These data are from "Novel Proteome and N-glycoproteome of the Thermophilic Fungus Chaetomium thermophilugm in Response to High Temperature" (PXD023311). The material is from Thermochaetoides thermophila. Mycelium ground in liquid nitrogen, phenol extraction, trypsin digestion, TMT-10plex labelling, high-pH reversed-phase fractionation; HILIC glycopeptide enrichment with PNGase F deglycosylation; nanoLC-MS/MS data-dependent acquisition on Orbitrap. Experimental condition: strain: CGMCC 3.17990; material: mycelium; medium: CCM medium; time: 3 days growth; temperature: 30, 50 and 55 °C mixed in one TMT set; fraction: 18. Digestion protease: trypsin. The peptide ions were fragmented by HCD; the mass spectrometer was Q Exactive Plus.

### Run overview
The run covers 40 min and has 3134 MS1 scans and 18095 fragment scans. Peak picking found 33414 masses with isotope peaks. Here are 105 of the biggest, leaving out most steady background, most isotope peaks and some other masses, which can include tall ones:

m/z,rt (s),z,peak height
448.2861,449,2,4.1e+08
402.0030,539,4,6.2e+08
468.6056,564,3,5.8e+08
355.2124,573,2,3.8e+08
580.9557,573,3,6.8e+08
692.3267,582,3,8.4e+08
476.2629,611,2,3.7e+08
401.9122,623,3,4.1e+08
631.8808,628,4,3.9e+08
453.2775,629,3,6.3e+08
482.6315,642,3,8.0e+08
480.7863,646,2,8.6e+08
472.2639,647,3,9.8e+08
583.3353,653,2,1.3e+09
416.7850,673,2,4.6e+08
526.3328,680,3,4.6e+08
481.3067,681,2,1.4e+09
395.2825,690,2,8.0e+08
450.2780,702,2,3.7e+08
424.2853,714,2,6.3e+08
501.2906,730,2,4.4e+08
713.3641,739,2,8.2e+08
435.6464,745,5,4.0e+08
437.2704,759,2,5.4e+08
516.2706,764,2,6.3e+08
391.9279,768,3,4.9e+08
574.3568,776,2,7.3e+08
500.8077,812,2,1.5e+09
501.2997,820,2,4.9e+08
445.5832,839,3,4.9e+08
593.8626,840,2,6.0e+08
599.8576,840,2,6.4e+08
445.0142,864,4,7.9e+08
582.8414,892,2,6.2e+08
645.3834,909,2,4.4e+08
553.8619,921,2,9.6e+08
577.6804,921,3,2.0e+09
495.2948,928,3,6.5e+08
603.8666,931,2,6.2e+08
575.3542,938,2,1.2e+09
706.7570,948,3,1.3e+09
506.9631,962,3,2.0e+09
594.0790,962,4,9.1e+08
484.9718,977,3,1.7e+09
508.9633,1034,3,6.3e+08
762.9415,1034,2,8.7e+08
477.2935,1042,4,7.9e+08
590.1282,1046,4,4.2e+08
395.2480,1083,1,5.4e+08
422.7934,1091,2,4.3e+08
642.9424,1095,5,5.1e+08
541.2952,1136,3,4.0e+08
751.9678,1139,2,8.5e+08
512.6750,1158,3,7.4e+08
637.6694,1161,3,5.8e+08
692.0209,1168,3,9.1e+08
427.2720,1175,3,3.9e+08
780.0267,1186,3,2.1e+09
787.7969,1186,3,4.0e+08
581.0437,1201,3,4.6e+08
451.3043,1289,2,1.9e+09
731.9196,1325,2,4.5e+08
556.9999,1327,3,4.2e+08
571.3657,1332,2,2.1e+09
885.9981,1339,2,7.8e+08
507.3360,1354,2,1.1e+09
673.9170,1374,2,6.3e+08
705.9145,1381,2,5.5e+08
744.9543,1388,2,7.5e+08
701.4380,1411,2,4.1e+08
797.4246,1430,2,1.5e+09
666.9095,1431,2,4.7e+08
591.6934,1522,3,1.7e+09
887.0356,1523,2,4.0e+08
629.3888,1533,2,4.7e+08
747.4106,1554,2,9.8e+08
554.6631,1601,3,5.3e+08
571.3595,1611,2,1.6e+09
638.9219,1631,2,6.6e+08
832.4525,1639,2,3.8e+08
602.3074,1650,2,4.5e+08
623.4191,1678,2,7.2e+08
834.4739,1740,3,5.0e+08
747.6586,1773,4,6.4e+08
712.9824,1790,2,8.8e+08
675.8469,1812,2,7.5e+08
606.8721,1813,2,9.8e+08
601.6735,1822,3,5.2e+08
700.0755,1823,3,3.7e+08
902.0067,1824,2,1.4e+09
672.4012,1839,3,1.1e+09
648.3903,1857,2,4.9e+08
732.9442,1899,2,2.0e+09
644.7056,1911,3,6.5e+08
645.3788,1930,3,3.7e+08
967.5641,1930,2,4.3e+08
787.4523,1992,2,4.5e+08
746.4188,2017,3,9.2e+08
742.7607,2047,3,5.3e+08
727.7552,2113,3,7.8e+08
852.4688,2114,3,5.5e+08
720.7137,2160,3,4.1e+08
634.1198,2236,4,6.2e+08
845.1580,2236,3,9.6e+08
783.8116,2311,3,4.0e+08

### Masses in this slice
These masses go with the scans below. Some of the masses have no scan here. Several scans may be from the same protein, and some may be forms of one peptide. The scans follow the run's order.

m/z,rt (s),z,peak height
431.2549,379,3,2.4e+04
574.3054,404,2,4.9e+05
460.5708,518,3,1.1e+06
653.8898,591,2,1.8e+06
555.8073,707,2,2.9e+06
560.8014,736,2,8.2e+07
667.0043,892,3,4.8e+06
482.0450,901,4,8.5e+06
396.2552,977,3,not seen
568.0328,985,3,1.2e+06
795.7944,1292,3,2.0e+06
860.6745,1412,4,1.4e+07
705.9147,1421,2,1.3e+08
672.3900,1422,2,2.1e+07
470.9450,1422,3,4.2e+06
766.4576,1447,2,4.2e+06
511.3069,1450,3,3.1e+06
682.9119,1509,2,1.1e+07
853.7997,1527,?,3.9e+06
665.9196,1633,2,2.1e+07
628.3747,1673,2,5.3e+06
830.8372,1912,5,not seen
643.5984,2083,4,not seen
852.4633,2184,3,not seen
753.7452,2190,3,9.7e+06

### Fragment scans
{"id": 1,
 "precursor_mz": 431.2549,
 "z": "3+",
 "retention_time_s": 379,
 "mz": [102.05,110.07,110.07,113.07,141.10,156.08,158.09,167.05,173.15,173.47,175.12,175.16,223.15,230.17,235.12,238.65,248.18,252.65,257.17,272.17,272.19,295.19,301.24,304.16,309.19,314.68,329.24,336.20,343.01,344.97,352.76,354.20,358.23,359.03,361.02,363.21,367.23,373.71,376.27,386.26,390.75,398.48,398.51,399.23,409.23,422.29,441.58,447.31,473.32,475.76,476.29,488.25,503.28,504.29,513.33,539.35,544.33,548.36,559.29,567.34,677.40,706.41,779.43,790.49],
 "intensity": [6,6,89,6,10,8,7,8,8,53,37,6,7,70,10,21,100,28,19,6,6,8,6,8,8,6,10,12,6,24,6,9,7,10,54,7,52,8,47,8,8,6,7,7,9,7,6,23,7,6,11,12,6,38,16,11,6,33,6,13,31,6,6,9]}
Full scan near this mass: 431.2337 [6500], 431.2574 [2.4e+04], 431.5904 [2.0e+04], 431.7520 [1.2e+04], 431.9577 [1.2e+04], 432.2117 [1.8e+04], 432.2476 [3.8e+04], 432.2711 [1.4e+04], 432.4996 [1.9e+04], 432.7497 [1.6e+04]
Leading candidate: [TMT6plex]-VTHPDHK[TMT6plex]
Probability: 50%
Protein: Mitochondrial intermediate peptidase (CTHT_0053100, G0SDV2, Chaetomium thermophilum), if the peptide is right
Annotation:
- imm(H), 110.07
- whole tag, 230.17
- y1, 376.27
- y2^2+, 257.17
- y2, 513.33
- b3, 567.34
- a3, 539.35
- b1, 329.24
- y4-H2O^2+, 354.20
- y4^2+, 363.21
- b5, 779.43
- y3^2+, 314.68
- a1, 301.24

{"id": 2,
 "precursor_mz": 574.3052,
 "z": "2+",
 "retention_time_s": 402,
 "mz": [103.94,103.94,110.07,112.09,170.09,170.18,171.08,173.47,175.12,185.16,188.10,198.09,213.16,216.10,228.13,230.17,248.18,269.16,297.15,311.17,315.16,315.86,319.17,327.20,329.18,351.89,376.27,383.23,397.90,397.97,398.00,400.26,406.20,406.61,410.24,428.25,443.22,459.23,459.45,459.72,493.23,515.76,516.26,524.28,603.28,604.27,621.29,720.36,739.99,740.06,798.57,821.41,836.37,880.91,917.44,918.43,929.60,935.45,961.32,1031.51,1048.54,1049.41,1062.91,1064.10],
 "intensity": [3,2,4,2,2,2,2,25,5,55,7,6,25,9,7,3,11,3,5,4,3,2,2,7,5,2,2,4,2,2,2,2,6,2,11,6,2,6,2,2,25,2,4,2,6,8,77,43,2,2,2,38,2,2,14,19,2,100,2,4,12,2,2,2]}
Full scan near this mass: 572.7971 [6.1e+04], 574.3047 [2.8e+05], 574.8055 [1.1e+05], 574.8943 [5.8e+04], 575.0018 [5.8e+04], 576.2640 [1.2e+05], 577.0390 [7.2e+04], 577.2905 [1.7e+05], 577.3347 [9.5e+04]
Leading candidate: VLNTVQSSGSR
Probability: 99%
Protein: Autophagy-related protein 27 (CTHT_0007140, G0RYL7, Chaetomium thermophilum)
Annotation:
- y9, 935.45
- y6, 621.29
- a2, 185.16
- y7, 720.36
- y8, 821.41
- y5, 493.23
- b2, 213.16
- y9-NH3, 918.43
- y9-H2O, 917.44
- y10, 1048.54
- b4-H2O, 410.24
- int. NT, 216.10
- y6-NH3, 604.27
- int. NT-CO, 188.10
- b3, 327.20
- int. LN, 228.13
- int. NT-H2O, 198.09
- b4, 428.25
- y4, 406.20
- y9-H2O^2+, 459.23
- y6-H2O, 603.28
- int. NTV-H2O, 297.15
- y1, 175.12
- int. LNT, 329.18
- y10-NH3, 1031.51
- int. LNT-H2O, 311.17
- int. NTV, 315.16
- y3, 319.17
- y9-NH3^2+, 459.72
- y10-H2O^2+, 515.76
- imm(R-NH3), 112.09
- int. NTVQ, 443.22

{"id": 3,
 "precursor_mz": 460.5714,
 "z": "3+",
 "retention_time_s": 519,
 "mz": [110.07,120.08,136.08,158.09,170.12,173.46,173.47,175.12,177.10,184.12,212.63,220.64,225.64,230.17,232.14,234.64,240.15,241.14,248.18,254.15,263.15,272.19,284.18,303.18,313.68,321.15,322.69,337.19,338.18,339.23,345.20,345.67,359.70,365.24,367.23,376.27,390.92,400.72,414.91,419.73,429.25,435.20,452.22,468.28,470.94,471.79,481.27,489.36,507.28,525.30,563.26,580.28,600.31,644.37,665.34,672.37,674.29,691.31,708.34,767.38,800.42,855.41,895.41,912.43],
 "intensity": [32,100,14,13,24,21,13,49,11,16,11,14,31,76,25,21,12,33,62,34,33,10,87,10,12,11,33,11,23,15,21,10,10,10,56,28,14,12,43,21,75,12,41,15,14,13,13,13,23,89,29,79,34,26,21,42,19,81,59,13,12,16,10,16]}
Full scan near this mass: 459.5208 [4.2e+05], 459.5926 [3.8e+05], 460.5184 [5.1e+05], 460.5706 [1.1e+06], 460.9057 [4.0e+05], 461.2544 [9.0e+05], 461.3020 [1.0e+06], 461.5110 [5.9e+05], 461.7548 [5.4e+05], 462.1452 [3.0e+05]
Leading candidate: [TMT6plex]-HTGFQQNYR
Probability: 99%
Protein: Elongation factor Tu (CTHT_0065730, G0SGB5, Chaetomium thermophilum)
Annotation:
- imm(F), 120.08
- b3, 525.30
- y5-NH3, 691.31
- y4, 580.28
- whole tag, 230.17
- y5, 708.34
- b1, 367.23
- y1, 175.12
- b4, 672.37
- y3, 452.22
- b3-H2O^2+, 254.15
- b3^2+, 263.15
- imm(H), 110.07
- b2-H2O^2+, 225.64
- y4-NH3, 563.26
- a4, 644.37
- b3-H2O, 507.28
- y2, 338.18
- b2^2+, 234.64
- b1^2+, 184.12
- y7, 912.43
- y6, 855.41
- b2, 468.28
- a1, 339.23
- imm(Y), 136.08
- y1-NH3, 158.09
- b5, 800.42
- b5^2+, 400.72
- y3-NH3, 435.20
- y2-NH3, 321.15
- y7-NH3, 895.41

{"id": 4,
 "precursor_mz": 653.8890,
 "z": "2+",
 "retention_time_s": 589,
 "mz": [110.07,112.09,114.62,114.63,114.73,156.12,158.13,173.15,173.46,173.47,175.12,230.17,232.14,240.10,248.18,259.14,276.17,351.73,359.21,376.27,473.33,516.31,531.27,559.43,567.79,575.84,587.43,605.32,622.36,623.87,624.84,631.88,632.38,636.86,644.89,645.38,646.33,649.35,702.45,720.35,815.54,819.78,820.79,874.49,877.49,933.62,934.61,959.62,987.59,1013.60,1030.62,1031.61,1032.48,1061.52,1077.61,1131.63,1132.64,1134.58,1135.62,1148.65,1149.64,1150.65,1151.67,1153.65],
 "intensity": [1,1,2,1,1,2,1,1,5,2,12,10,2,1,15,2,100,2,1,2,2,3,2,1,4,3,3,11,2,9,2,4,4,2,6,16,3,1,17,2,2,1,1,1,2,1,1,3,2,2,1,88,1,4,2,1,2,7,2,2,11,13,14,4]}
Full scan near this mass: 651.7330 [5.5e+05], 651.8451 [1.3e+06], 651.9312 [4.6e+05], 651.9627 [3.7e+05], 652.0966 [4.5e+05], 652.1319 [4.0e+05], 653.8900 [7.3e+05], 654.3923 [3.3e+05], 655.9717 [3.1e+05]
Leading candidate: [TMT6plex]-K[TMT6plex]DITDTR
Probability: 95%
Protein: RNB domain-containing protein (CTHT_0027950, G0S7F4, Chaetomium thermophilum)
Annotation:
- y2, 276.17
- b5, 1031.61
- b2, 702.45
- prec-NH3^2+, 645.38
- y1, 175.12
- y5, 605.32
- whole tag, 230.17
- prec-H2O^2+, 644.89
- b1, 587.43
- b5^2+, 516.31
- b5-H2O, 1013.60
- y6, 720.35
- y2-NH3, 259.14
- b3, 815.54
- imm(R-NH3), 112.09
- a1, 559.43

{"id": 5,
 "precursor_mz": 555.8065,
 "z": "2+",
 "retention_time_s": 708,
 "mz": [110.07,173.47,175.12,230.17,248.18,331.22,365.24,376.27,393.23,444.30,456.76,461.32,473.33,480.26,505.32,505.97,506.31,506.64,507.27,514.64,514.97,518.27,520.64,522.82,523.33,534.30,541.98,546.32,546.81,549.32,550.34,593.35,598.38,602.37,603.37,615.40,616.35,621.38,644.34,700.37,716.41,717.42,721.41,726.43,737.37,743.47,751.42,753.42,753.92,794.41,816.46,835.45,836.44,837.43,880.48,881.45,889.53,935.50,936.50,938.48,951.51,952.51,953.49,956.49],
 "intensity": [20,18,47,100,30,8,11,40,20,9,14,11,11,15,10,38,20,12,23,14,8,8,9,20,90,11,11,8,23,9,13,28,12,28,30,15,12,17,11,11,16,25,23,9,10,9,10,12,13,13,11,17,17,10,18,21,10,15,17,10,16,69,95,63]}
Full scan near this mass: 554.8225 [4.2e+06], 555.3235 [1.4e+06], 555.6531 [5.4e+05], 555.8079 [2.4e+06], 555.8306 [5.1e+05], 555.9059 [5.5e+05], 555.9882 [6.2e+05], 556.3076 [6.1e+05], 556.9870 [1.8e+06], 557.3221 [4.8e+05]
Leading candidate: [TMT6plex]-SYLQNTR
Probability: 90%
Protein: GPI ethanolamine phosphate transferase 3-like protein (CTHT_0023260, G0S4R5, Chaetomium thermophilum)
Annotation:
- whole tag, 230.17
- y1, 175.12
- b3, 593.35
- prec-H2O^2+, 546.81
- b4, 721.41
- b6, 936.50
- b5, 835.45
- b2, 480.26
- y6, 794.41
- y4, 518.27

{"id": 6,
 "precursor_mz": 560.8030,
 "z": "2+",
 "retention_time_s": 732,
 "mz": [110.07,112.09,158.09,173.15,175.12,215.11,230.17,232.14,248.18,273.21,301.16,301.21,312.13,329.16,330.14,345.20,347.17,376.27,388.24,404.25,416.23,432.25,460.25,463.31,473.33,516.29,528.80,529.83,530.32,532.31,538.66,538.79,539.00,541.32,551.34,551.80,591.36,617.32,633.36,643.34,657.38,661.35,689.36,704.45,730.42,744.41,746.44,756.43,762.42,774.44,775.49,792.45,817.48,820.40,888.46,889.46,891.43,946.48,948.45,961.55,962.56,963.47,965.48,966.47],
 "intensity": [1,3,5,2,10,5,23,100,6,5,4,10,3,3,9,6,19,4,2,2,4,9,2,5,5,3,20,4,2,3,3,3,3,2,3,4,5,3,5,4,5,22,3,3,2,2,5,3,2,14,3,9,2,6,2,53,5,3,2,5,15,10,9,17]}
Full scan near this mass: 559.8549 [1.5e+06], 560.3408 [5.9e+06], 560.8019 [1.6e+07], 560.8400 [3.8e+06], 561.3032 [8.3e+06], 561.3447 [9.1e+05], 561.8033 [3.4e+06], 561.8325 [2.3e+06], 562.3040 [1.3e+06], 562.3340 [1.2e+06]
Leading candidate: [TMT6plex]-AMQTLN[Deamidated]GR
Probability: 99%
Protein: Putative polyadenylated RNA protein (CTHT_0071140, G0SFK3, Chaetomium thermophilum)
Annotation:
- y2, 232.14
- b6, 889.46
- whole tag, 230.17
- b4, 661.35
- y3, 347.17
- b5, 774.44
- y1, 175.12
- b1, 301.21
- b2, 432.25
- y3-NH3, 330.14
- y7, 820.40
- a1, 273.21
- y2-NH3, 215.11
- a5, 746.44
- y1-NH3, 158.09
- a4, 633.36
- prec-H2O^2+, 551.80
- b4-H2O, 643.34
- b7, 946.48
- y3-H2O, 329.16
- y6, 689.36
- a3, 532.31
- imm(R-NH3), 112.09
- b5-H2O, 756.43
- a2, 404.25
- y4, 460.25

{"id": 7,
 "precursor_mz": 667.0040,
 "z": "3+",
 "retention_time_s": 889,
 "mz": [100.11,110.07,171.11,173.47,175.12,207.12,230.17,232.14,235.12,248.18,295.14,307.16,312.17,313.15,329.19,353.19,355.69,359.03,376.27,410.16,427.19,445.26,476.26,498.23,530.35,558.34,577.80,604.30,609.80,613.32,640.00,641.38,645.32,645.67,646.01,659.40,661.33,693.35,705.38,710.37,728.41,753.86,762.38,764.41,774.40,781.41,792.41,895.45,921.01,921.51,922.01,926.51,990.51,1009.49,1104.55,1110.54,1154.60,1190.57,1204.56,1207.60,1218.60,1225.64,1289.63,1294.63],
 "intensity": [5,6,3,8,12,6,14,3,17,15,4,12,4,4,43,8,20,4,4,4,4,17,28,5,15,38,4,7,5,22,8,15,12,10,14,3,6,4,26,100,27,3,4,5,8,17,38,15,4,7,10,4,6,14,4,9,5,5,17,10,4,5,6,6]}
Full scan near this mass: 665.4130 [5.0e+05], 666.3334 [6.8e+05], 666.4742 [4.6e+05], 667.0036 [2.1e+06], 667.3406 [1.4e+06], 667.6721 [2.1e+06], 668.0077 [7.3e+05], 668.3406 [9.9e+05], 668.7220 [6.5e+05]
Leading candidate: [TMT6plex]-TNIM[Oxidation]SPTNNAPHFPGR
Probability: 99%
Protein: Putative polyadenylated RNA protein (CTHT_0071140, G0SFK3, Chaetomium thermophilum)
Annotation:
- y6, 710.37
- y3, 329.19
- b3, 558.34
- b5, 792.41
- y4, 476.26
- b5-CH4SO, 728.41
- b4, 705.38
- y5, 613.32
- y6^2+, 355.69
- y7, 781.41
- b2, 445.26
- int. PH, 235.12
- a3, 530.35
- y8, 895.45
- b4-CH4SO, 641.38
- y9, 1009.49
- prec-CH4SO^3+ M+1, 646.01
- whole tag, 230.17
- y5^2+, 307.16
- y1, 175.12
- prec-CH4SO^3+, 645.67
- y11, 1207.60
- y10, 1110.54
- b5-H2O, 774.40
- y11^2+, 604.30
- b7, 990.51
- prec-NH3^3+, 661.33
- b10, 1289.63
- imm(H), 110.07
- y12, 1294.63
- int. PH-CO, 207.12
- a5, 764.41
- int. PTNNA, 498.23
- b9-CH4SO, 1154.60
- b10-CH4SO, 1225.64
- y11-NH3, 1190.57
- b8, 1104.55
- int. PTNN, 427.19
- b9, 1218.60
- int. PTN-H2O, 295.14
- b12^2+, 762.38
- y6-NH3, 693.35
- int. PTN, 313.15
- b7-CH4SO, 926.51
- y3-NH3, 312.17
- b12-NH3^2+, 753.86
- y2, 232.14

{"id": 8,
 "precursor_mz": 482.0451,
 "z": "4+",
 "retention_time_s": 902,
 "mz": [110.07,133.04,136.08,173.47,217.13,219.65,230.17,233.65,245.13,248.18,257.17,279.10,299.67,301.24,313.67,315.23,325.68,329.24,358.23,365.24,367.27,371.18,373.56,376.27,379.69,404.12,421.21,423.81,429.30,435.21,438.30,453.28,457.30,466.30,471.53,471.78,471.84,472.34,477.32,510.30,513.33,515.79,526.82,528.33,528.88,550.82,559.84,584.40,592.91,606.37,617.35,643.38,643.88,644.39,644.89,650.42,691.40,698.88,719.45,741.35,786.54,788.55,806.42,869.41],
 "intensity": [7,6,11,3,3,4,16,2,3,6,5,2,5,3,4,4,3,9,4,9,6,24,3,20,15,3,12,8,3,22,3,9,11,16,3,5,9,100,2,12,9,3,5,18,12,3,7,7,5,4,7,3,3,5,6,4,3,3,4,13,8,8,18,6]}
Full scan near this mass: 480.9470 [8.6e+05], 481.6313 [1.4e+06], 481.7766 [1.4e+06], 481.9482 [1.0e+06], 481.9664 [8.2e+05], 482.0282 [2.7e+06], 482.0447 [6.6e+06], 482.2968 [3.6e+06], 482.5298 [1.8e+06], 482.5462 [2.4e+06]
Leading candidate: [TMT6plex]-VHC[Carbamidomethyl]DQLPLK[TMT6plex]K[TMT6plex]
Probability: 99%
Protein: RNB domain-containing protein (CTHT_0027950, G0S7F4, Chaetomium thermophilum)
Annotation:
- y4^2+, 472.34
- b4^2+, 371.18
- b5^2+, 435.21
- y1, 376.27
- whole tag, 230.17
- b2, 466.30
- b4, 741.35
- y5^2+, 528.88
- b1, 329.24
- y3^2+, 423.81
- imm(H), 110.07
- y6-NH3^2+, 584.40
- b5, 869.41
- y2^2+, 367.27
- imm(C(cam)), 133.04
- y6^2+, 592.91
- b3^2+, 313.67
- y7^2+, 650.42
- y4^3+, 315.23
- int. C[Carbamidomethyl]DQ, 404.12
- a2, 438.30
- a1, 301.24
- b2^2+, 233.65

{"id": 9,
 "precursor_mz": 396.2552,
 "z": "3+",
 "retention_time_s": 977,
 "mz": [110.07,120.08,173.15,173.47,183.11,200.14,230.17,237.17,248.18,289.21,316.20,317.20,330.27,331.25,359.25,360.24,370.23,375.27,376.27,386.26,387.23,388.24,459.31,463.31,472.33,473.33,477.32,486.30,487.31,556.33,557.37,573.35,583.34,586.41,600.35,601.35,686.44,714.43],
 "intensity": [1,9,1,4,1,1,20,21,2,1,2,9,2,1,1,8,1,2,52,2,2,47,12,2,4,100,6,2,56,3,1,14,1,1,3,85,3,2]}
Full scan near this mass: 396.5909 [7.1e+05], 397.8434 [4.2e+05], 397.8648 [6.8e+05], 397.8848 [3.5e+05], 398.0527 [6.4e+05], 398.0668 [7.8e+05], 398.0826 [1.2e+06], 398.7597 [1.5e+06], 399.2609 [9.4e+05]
Leading candidate: [TMT6plex]-SAVNLPK[TMT6plex]
Probability: 99%
Protein: Mitochondrial intermediate peptidase (CTHT_0053100, G0SDV2, Chaetomium thermophilum)
Annotation:
- y2, 473.33
- b4, 601.35
- b3, 487.31
- y1, 376.27
- b2, 388.24
- y2^2+, 237.17
- whole tag, 230.17
- a4, 573.35
- a3, 459.31
- b1, 317.20
- a2, 360.24
- a5, 686.44
- b5, 714.43
- b2-H2O, 370.23
- y3, 586.41
- a1, 289.21
- y1-NH3, 359.25
- b4-H2O, 583.34

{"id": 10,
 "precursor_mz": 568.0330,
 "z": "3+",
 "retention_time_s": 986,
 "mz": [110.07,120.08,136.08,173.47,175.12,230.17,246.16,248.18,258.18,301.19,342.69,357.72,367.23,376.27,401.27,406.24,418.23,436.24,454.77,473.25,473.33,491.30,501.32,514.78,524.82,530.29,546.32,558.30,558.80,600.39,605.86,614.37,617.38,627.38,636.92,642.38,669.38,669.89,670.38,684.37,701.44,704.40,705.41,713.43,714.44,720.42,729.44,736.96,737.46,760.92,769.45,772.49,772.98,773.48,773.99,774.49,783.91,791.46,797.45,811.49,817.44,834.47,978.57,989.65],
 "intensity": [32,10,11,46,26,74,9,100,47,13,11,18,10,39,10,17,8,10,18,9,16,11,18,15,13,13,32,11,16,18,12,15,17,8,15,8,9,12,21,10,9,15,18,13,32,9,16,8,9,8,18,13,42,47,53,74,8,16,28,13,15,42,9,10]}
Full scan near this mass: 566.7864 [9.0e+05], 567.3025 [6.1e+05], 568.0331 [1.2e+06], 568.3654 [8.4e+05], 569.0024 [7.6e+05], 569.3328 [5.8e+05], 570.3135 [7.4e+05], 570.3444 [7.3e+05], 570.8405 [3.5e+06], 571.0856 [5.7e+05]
Leading candidate: [TMT6plex]-AEALVAAGGK[TMT6plex]K[TMT6plex]
Probability: 90%
Protein: GPI ethanolamine phosphate transferase 3-like protein (CTHT_0023260, G0S4R5, Chaetomium thermophilum)
Annotation:
- whole tag, 230.17
- y1, 376.27
- y9^2+, 636.92
- b4, 614.37
- b5, 713.43
- y6, 989.65
- y8^3+, 401.27
- y10^2+, 701.44
Likely interfering peptide: [TMT6plex]-HYPGLPPPPGSK[TMT6plex], 3+, precursor 569.00. Ions: b2 530.29, y4 617.38, b4 684.37, y5 714.44, b5 797.45

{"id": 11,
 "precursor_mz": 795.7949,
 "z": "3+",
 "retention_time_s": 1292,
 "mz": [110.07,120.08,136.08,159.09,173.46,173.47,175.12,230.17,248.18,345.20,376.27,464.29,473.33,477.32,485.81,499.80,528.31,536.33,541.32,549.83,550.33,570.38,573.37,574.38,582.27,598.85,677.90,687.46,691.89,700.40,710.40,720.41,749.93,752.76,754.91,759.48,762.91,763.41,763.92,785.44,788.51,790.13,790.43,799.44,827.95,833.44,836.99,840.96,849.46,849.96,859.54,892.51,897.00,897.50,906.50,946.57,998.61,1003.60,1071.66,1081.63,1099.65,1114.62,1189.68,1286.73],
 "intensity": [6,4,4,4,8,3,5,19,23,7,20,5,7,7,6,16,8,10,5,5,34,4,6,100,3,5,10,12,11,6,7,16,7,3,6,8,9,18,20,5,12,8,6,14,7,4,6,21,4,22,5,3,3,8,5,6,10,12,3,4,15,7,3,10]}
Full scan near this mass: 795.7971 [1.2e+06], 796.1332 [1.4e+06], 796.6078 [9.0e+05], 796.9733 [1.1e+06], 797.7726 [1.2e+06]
Leading candidate: [TMT6plex]-DGK[TMT6plex]PAATPWGSATIPTK[TMT6plex]
Probability: 99%
Protein: Uncharacterized protein (CTHT_0021950, G0S3Z2, Chaetomium thermophilum)
Annotation:
- y3, 574.38
- b7^2+, 550.33
- b13^2+, 849.96
- b13-H2O^2+, 840.96
- b11^2+, 763.92
- y1, 376.27
- whole tag, 230.17
- b6^2+, 499.80
- b10^2+, 720.41
- b7, 1099.65
- b12^2+, 799.44
- y4, 687.46
- y5, 788.51
- y8, 1003.60
- b9^2+, 691.89
- y10, 1286.73
- b6, 998.61
- b3, 759.48
- prec-NH3^3+, 790.13
- b14-H2O^2+, 897.50
- y2, 477.32
- b1, 345.20
- b11-H2O^2+, 754.91
- b12-H2O^2+, 790.43
- y7, 946.57
- b7-H2O^2+, 541.32
- b14^2+, 906.50
- y6, 859.54
- b5^2+, 464.29
- b8^2+, 598.85
- imm(W), 159.09
- b7-H2O, 1081.63
- y9, 1189.68
- a7, 1071.66

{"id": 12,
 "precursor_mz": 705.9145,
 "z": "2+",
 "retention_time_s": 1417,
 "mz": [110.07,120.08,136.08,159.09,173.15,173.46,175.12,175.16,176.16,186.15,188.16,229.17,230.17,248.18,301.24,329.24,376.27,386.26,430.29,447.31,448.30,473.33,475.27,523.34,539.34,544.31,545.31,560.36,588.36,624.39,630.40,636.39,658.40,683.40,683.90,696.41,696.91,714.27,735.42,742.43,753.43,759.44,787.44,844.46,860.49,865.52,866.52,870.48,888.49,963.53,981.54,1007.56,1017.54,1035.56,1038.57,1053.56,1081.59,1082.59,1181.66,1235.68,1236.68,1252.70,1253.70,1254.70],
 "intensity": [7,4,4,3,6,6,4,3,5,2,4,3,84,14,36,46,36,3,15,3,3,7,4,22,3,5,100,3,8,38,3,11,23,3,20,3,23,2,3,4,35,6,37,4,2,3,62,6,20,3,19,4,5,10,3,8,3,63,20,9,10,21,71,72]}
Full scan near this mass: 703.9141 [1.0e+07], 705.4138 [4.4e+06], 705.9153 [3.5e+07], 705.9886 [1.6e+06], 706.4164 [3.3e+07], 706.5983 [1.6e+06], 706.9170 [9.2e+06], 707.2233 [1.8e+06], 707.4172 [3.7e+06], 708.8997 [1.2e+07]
Leading candidate: [TMT6plex]-VTDIETFK[TMT6plex]
Probability: 99%
Protein: Elongation factor Tu (CTHT_0065730, G0SGB5, Chaetomium thermophilum)
Annotation:
- b3, 545.31
- whole tag, 230.17
- y7, 1082.59
- y5, 866.52
- b1, 329.24
- y3, 624.39
- b5, 787.44
- y1, 376.27
- a1, 301.24
- y4, 753.43
- prec-H2O^2+, 696.91
- b4, 658.40
- y2, 523.34
- b6, 888.49
- y6, 981.54
- b2, 430.29
- b7, 1035.56
- a5, 759.44
- b6-H2O, 870.48
- b7-H2O, 1017.54
- a7, 1007.56
- imm(F), 120.08
- y4-H2O, 735.42
- a4, 630.40
- y6-H2O, 963.53
- a6, 860.49

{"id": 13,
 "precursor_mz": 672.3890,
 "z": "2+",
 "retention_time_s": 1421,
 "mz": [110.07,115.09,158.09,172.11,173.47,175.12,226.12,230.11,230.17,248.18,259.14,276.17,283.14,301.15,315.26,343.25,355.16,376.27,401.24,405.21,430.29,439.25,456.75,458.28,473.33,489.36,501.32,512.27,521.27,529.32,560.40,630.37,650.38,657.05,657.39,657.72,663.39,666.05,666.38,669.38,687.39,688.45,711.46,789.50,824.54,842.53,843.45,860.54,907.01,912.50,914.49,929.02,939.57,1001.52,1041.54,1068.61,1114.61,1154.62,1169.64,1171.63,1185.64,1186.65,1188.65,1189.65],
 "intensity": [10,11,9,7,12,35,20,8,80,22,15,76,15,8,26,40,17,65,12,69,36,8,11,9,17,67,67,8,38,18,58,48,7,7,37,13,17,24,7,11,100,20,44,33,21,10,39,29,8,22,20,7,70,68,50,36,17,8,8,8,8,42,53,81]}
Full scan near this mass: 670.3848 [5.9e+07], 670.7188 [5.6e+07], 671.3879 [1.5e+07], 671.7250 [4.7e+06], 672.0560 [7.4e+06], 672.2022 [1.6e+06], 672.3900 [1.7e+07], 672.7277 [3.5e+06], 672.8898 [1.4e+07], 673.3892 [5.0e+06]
Leading candidate: [TMT6plex]-LSAPLLDETR
Probability: 99%
Protein: Putative holocytochrome-c1 synthase (CTHT_0020930_2, P9WES7, Chaetomium thermophilum)
Annotation:
- whole tag, 230.17
- y2, 276.17
- b7, 939.57
- y3, 405.21
- y9, 1001.52
- b3, 501.32
- b5, 711.46
- b1, 343.25
- y7, 843.45
- b2, 430.29
- b8, 1068.61
- y1, 175.12
- a1, 315.26
- b6, 824.54
- y8, 914.49
- a3, 473.33
- prec-H2O^2+, 663.39
- y2-NH3, 259.14
- y1-NH3, 158.09
- int. PLLD, 439.25
Likely interfering peptide: [TMT6plex]-VEATGPQEIATQALK[TMT6plex], 3+, precursor 672.06. Ions: y1 376.27, b2 458.28, y2 489.36, b3 529.32, y3 560.40, b4 630.37, b5 687.39, y4 688.45, y5 789.50, y6 860.54, b7 912.50, b8 1041.54, b9 1154.62

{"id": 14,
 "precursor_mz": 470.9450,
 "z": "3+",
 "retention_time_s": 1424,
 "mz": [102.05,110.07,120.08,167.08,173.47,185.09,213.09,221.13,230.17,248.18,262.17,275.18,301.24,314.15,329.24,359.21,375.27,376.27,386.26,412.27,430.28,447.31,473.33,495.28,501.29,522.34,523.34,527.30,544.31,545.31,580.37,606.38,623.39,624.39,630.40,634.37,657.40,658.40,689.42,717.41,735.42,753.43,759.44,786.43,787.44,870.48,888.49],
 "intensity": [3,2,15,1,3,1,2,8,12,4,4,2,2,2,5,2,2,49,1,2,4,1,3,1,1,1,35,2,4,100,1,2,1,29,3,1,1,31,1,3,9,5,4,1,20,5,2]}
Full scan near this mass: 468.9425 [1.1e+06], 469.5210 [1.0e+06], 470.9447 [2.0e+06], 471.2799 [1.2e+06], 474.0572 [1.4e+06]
Same neutral mass as scan 12, at another charge and at about the same time. The peaks in common include scan 12's b3, b4, b5, b6, y1, y2, y3 and y4.
Leading candidate: [TMT6plex]-VTDIETFK[TMT6plex]
Probability: 99%
Protein: Elongation factor Tu (CTHT_0065730, G0SGB5, Chaetomium thermophilum)
Annotation:
- b3, 545.31
- y1, 376.27
- y2, 523.34
- b4, 658.40
- y3, 624.39
- b5, 787.44
- imm(F), 120.08
- whole tag, 230.17
- y4-H2O, 735.42
- b1, 329.24
- y4, 753.43
- b6-H2O, 870.48
- a5, 759.44
- b2, 430.28
- y2^2+, 262.17
- a4, 630.40
- imm(E), 102.05
- b6, 888.49
- a1, 301.24
- y3-H2O, 606.38
- b2-H2O, 412.27
- b3-H2O, 527.30

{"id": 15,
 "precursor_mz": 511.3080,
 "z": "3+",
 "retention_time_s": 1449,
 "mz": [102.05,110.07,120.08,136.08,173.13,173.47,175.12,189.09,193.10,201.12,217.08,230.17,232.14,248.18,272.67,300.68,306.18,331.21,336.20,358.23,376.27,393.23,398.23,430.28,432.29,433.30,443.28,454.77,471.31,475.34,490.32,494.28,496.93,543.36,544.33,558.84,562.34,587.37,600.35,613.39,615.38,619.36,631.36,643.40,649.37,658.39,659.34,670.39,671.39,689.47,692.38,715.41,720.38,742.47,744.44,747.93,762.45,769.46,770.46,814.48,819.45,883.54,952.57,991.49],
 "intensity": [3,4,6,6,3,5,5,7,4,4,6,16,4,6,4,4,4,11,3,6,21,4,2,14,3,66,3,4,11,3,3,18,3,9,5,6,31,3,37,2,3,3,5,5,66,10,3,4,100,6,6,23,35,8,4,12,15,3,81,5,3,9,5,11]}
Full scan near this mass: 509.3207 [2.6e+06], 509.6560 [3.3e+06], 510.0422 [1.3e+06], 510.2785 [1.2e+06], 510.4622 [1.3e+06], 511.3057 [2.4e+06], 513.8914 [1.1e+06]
Leading candidate: [TMT6plex]-QLEAVLSEGK[TMT6plex]
Probability: 99%
Protein: RNB domain-containing protein (CTHT_0027950, G0S7F4, Chaetomium thermophilum)
Annotation:
- b4, 671.39
- b5, 770.46
- y4, 649.37
- y2, 433.30
- b3, 600.35
- y3, 562.34
- y1, 376.27
- whole tag, 230.17
- y5, 762.45
- b2, 471.31
- b6, 883.54
- a5, 742.47
- int. SE-CO, 189.09
- b1, 358.23
- int. SE, 217.08
- a4, 643.40
- y3-H2O, 544.33
- b7-H2O, 952.57
- y4-H2O, 631.36
- int. LS, 201.12
- y3-H2O^2+, 272.67
- y5-H2O, 744.44
- imm(E), 102.05
- int. LS-CO, 173.13

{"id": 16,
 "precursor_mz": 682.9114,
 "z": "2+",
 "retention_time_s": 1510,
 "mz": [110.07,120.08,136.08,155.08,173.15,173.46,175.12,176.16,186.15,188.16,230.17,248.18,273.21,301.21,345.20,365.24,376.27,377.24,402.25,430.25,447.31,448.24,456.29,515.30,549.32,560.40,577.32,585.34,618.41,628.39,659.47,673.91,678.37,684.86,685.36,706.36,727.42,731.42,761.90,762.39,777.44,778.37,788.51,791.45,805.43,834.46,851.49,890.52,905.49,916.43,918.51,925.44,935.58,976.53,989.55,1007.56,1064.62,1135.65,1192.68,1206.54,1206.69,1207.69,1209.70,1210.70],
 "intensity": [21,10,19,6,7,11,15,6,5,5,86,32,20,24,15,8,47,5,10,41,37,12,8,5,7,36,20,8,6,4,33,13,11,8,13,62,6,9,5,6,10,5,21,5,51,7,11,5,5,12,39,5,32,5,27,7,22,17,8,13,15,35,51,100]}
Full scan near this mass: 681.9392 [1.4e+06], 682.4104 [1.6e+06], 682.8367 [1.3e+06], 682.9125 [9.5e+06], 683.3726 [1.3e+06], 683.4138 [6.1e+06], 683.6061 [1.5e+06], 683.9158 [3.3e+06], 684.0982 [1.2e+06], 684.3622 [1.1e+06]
Leading candidate: [TMT6plex]-AEFEVLAK[TMT6plex]
Probability: 99%
Protein: Oxidoreductase-like protein (CTHT_0032080, G0S4Y2, Chaetomium thermophilum)
Annotation:
- whole tag, 230.17
- b4, 706.36
- b5, 805.43
- y1, 376.27
- b2, 430.25
- b6, 918.51
- y2, 447.31
- y3, 560.40
- y4, 659.47
- y6, 935.58
- b7, 989.55
- b1, 301.21
- y7, 1064.62
- y5, 788.51
- b3, 577.32
- a1, 273.21
- prec-H2O^2+, 673.91
- a4, 678.37
- a5, 777.44
- imm(F), 120.08
- a2, 402.25
- a3, 549.32
- a6, 890.52

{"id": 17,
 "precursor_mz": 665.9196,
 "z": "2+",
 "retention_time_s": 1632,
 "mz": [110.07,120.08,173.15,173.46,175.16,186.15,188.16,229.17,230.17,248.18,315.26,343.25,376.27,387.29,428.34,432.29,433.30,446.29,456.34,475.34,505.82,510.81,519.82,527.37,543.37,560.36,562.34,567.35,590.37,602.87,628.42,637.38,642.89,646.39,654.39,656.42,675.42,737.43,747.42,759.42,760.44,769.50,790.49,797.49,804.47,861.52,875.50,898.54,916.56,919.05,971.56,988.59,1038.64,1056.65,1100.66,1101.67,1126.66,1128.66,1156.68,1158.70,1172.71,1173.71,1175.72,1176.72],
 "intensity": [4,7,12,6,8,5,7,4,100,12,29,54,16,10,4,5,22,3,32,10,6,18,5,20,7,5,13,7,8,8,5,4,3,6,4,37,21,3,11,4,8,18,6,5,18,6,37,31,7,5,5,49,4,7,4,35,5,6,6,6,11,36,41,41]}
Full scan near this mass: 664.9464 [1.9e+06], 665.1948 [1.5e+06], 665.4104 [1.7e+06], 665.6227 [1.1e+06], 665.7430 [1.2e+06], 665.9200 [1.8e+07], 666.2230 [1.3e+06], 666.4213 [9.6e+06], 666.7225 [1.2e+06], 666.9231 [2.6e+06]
Leading candidate: [TMT6plex]-ILAELGEK[TMT6plex]
Probability: 60%
Next best: [TMT6plex]-ILAEGLEK[TMT6plex] - 15%
Annotation for the first candidate:
- whole tag, 230.17
- b1, 343.25
- y7, 988.59
- y6, 875.50
- b4, 656.42
- b2, 456.34
- a1, 315.26
- y4, 675.42
- b3, 527.37
- b5, 769.50
- y5, 804.47
- y1, 376.27
- y3, 562.34
- y7-NH3, 971.56
- a4, 628.42
- a2, 428.34

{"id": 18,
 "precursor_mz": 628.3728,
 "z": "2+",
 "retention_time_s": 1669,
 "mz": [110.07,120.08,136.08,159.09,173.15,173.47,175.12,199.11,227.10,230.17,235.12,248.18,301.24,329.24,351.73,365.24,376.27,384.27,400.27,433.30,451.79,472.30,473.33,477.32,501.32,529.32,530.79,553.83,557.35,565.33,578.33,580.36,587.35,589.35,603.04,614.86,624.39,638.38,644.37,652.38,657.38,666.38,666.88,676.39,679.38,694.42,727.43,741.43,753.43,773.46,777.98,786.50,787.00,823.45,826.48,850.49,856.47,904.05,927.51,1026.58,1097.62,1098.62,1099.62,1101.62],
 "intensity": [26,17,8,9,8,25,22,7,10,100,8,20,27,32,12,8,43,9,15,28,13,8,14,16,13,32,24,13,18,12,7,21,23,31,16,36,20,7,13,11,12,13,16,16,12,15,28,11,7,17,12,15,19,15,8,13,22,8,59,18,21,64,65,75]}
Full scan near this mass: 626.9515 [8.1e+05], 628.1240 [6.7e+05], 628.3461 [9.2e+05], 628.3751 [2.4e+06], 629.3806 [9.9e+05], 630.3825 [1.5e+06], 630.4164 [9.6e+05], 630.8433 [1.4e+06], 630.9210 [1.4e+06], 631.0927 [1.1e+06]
Leading candidate: [TMT6plex]-IVDEHGK[TMT6plex]
Probability: 55%
Next best: [TMT6plex]-VIDEHGK[TMT6plex] - 20%
Protein: Uncharacterized protein (CTHT_0054110, G0SBM5, Chaetomium thermophilum), if the peptide is right
Annotation for the first candidate:
- whole tag, 230.17
- y1, 376.27
- y2, 433.30
- imm(H), 110.07
- b3, 557.35
- b5, 823.45

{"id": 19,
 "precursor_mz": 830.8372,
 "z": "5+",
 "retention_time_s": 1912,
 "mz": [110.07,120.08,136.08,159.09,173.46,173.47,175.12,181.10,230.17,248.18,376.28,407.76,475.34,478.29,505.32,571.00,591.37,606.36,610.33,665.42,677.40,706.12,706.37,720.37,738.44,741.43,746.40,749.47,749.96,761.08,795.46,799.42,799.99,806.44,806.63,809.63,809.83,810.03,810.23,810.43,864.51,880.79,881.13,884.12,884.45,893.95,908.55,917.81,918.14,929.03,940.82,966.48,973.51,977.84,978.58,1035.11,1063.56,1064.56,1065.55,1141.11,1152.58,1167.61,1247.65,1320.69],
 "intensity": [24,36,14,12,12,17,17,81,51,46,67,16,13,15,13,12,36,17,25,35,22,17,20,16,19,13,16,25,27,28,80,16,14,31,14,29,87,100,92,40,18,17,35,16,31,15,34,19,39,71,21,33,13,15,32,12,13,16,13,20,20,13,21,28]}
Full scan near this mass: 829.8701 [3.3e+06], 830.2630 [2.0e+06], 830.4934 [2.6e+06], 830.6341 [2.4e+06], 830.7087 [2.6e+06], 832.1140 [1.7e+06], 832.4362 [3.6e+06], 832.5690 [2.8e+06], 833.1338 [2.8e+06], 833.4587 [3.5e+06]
Leading candidate: unidentified

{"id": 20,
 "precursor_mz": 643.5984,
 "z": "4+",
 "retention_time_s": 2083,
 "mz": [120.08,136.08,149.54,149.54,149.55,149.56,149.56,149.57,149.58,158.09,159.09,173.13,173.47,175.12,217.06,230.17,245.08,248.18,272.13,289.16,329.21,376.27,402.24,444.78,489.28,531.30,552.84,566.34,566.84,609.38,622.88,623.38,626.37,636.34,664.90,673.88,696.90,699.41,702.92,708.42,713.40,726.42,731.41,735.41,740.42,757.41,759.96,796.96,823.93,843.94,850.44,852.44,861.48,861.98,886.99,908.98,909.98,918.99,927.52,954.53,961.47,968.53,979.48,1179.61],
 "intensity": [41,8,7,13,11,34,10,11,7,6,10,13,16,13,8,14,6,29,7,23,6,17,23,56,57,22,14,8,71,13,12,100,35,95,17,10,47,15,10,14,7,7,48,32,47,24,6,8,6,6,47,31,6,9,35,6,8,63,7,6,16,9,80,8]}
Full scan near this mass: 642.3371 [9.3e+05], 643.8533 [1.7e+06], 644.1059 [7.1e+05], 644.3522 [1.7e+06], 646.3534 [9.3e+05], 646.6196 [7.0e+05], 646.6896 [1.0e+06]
Leading candidate: [TMT6plex]-SVDK[TMT6plex]PFLM[Oxidation]SIEDVFSIGGR
Probability: 99%
Protein: Elongation factor Tu (CTHT_0065730, G0SGB5, Chaetomium thermophilum)
Annotation:
- b7^2+, 623.38
- y6, 636.34
- y9, 979.48
- b6^2+, 566.84
- b12^2+, 918.99
- y5, 489.28
- b4^2+, 444.78
- b9-H2O^2+, 731.41
- y8, 850.44
- b9^2+, 740.42
- b8^2+, 696.90
- imm(F), 120.08
- y7, 735.41
- y4, 402.24
- y3, 289.16
- b3, 531.30
- y9-H2O, 961.47
- whole tag, 230.17
- y1, 175.12
- b11^2+ M+1, 861.98
- b13^2+, 968.53
- b10^2+, 796.96
- y11, 1179.61
- b12-H2O^2+, 909.98
- y3-NH3, 272.13
- b11^2+, 861.48
- int. ED, 245.08
- y1-NH3, 158.09

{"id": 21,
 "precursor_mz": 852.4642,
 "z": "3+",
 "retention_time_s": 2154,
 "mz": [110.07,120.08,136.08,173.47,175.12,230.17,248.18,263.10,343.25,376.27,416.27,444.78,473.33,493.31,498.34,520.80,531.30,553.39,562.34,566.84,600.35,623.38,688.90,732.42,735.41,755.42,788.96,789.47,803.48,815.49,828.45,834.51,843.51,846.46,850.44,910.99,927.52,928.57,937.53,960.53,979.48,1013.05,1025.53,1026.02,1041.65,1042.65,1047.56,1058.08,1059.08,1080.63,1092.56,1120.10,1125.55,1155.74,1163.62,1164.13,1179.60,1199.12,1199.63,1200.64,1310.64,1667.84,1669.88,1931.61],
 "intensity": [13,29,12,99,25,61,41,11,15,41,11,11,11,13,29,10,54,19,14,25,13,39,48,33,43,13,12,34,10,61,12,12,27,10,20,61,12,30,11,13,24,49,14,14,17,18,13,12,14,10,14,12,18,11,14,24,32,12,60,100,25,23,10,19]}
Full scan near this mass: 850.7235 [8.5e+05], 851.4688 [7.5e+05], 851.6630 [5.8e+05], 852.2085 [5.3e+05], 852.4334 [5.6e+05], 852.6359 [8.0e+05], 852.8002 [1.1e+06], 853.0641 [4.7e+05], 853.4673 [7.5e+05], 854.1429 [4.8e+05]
Against scan 20, this peptide measures about 15.99 Da lighter. The peaks in common include scan 20's b4^2+, b6^2+, b7^2+, y1, y7, y8, y9 and y11. Shifted by that mass, divided by the ion's charge: that scan's b8^2+ to 688.90, b9^2+ to 732.42, b10^2+ to 788.96, b12^2+ to 910.99, b13^2+ to 960.53.
Leading candidate: [TMT6plex]-SVDK[TMT6plex]PFLMSIEDVFSIGGR
Probability: 99%
Protein: Elongation factor Tu (CTHT_0065730, G0SGB5, Chaetomium thermophilum)
Annotation:
- b12^2+, 910.99
- whole tag, 230.17
- b3, 531.30
- y16^2+, 1013.05
- b8^2+, 688.90
- y7, 735.41
- b7^2+, 623.38
- b9^2+, 732.42
- y11, 1179.60
- imm(F), 120.08
- y1, 175.12
- y12, 1310.64
- b6^2+, 566.84
- y9, 979.48
- y15, 1667.84
- y8, 850.44
- y10, 1092.56
- b5^2+, 493.31
- b13^2+, 960.53
- b10^2+, 788.96
- y18^2+, 1120.10
- b4^2+, 444.78
- b2, 416.27
- prec-H2O^3+, 846.46

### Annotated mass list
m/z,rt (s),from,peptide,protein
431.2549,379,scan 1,[TMT6plex]-VTHPDHK[TMT6plex] (uncertain),"Mitochondrial intermediate peptidase (G0SDV2), if the peptide is right"
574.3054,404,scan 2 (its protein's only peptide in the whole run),VLNTVQSSGSR,Autophagy-related protein 27 (G0RYL7) (rests on one peptide)
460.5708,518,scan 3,[TMT6plex]-HTGFQQNYR,Elongation factor Tu (G0SGB5)
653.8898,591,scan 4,[TMT6plex]-K[TMT6plex]DITDTR,RNB domain-containing protein (G0S7F4)
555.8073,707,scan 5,[TMT6plex]-SYLQNTR,GPI ethanolamine phosphate transferase 3-like protein (G0S4R5)
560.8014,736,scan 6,[TMT6plex]-AMQTLN[Deamidated]GR,Putative polyadenylated RNA protein (G0SFK3)
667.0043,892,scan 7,[TMT6plex]-TNIM[Oxidation]SPTNNAPHFPGR,Putative polyadenylated RNA protein (G0SFK3)
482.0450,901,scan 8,[TMT6plex]-VHC[Carbamidomethyl]DQLPLK[TMT6plex]K[TMT6plex],RNB domain-containing protein (G0S7F4)
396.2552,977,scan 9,[TMT6plex]-SAVNLPK[TMT6plex],Mitochondrial intermediate peptidase (G0SDV2)
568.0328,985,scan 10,[TMT6plex]-AEALVAAGGK[TMT6plex]K[TMT6plex],GPI ethanolamine phosphate transferase 3-like protein (G0S4R5)
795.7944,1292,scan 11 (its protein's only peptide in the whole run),[TMT6plex]-DGK[TMT6plex]PAATPWGSATIPTK[TMT6plex],Uncharacterized protein (G0S3Z2) (rests on one peptide)
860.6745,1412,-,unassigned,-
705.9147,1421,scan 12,[TMT6plex]-VTDIETFK[TMT6plex],Elongation factor Tu (G0SGB5)
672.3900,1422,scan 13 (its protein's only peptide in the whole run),[TMT6plex]-LSAPLLDETR,CTHT_0020930_2 (rests on one peptide)
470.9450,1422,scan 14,[TMT6plex]-VTDIETFK[TMT6plex],Elongation factor Tu (G0SGB5)
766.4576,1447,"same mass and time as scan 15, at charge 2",[TMT6plex]-QLEAVLSEGK[TMT6plex],RNB domain-containing protein (G0S7F4)
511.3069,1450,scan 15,[TMT6plex]-QLEAVLSEGK[TMT6plex],RNB domain-containing protein (G0S7F4)
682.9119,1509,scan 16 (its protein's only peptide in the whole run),[TMT6plex]-AEFEVLAK[TMT6plex],Oxidoreductase-like protein (G0S4Y2) (rests on one peptide)
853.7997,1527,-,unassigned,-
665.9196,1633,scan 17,[TMT6plex]-ILAELGEK[TMT6plex] (uncertain),-
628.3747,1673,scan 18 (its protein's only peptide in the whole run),[TMT6plex]-IVDEHGK[TMT6plex] (uncertain),"Uncharacterized protein (G0SBM5), if the peptide is right (rests on one peptide)"
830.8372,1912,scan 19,unassigned,-
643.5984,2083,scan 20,[TMT6plex]-SVDK[TMT6plex]PFLM[Oxidation]SIEDVFSIGGR,Elongation factor Tu (G0SGB5)
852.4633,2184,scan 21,[TMT6plex]-SVDK[TMT6plex]PFLMSIEDVFSIGGR,Elongation factor Tu (G0SGB5)
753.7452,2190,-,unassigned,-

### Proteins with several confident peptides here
- Scans 3, 12, 14, 20 and 21: 3 peptides of Elongation factor Tu (CTHT_0065730, G0SGB5, Chaetomium thermophilum). These scans cover residues 250-268, 301-308 and 365-373 of its 444 residues.
- Scans 4, 8 and 15: 3 peptides of RNB domain-containing protein (CTHT_0027950, G0S7F4, Chaetomium thermophilum). These scans cover residues 498-504, 1056-1065 and 1143-1152 of its 1348 residues.
- Scans 5 and 10: 2 peptides of GPI ethanolamine phosphate transferase 3-like protein (CTHT_0023260, G0S4R5, Chaetomium thermophilum). These scans cover residues 475-485 and 760-766 of its 1073 residues.
- Scans 6 and 7: 2 peptides of Putative polyadenylated RNA protein (CTHT_0071140, G0SFK3, Chaetomium thermophilum). These scans cover residues 69-84 and 149-156 of its 485 residues.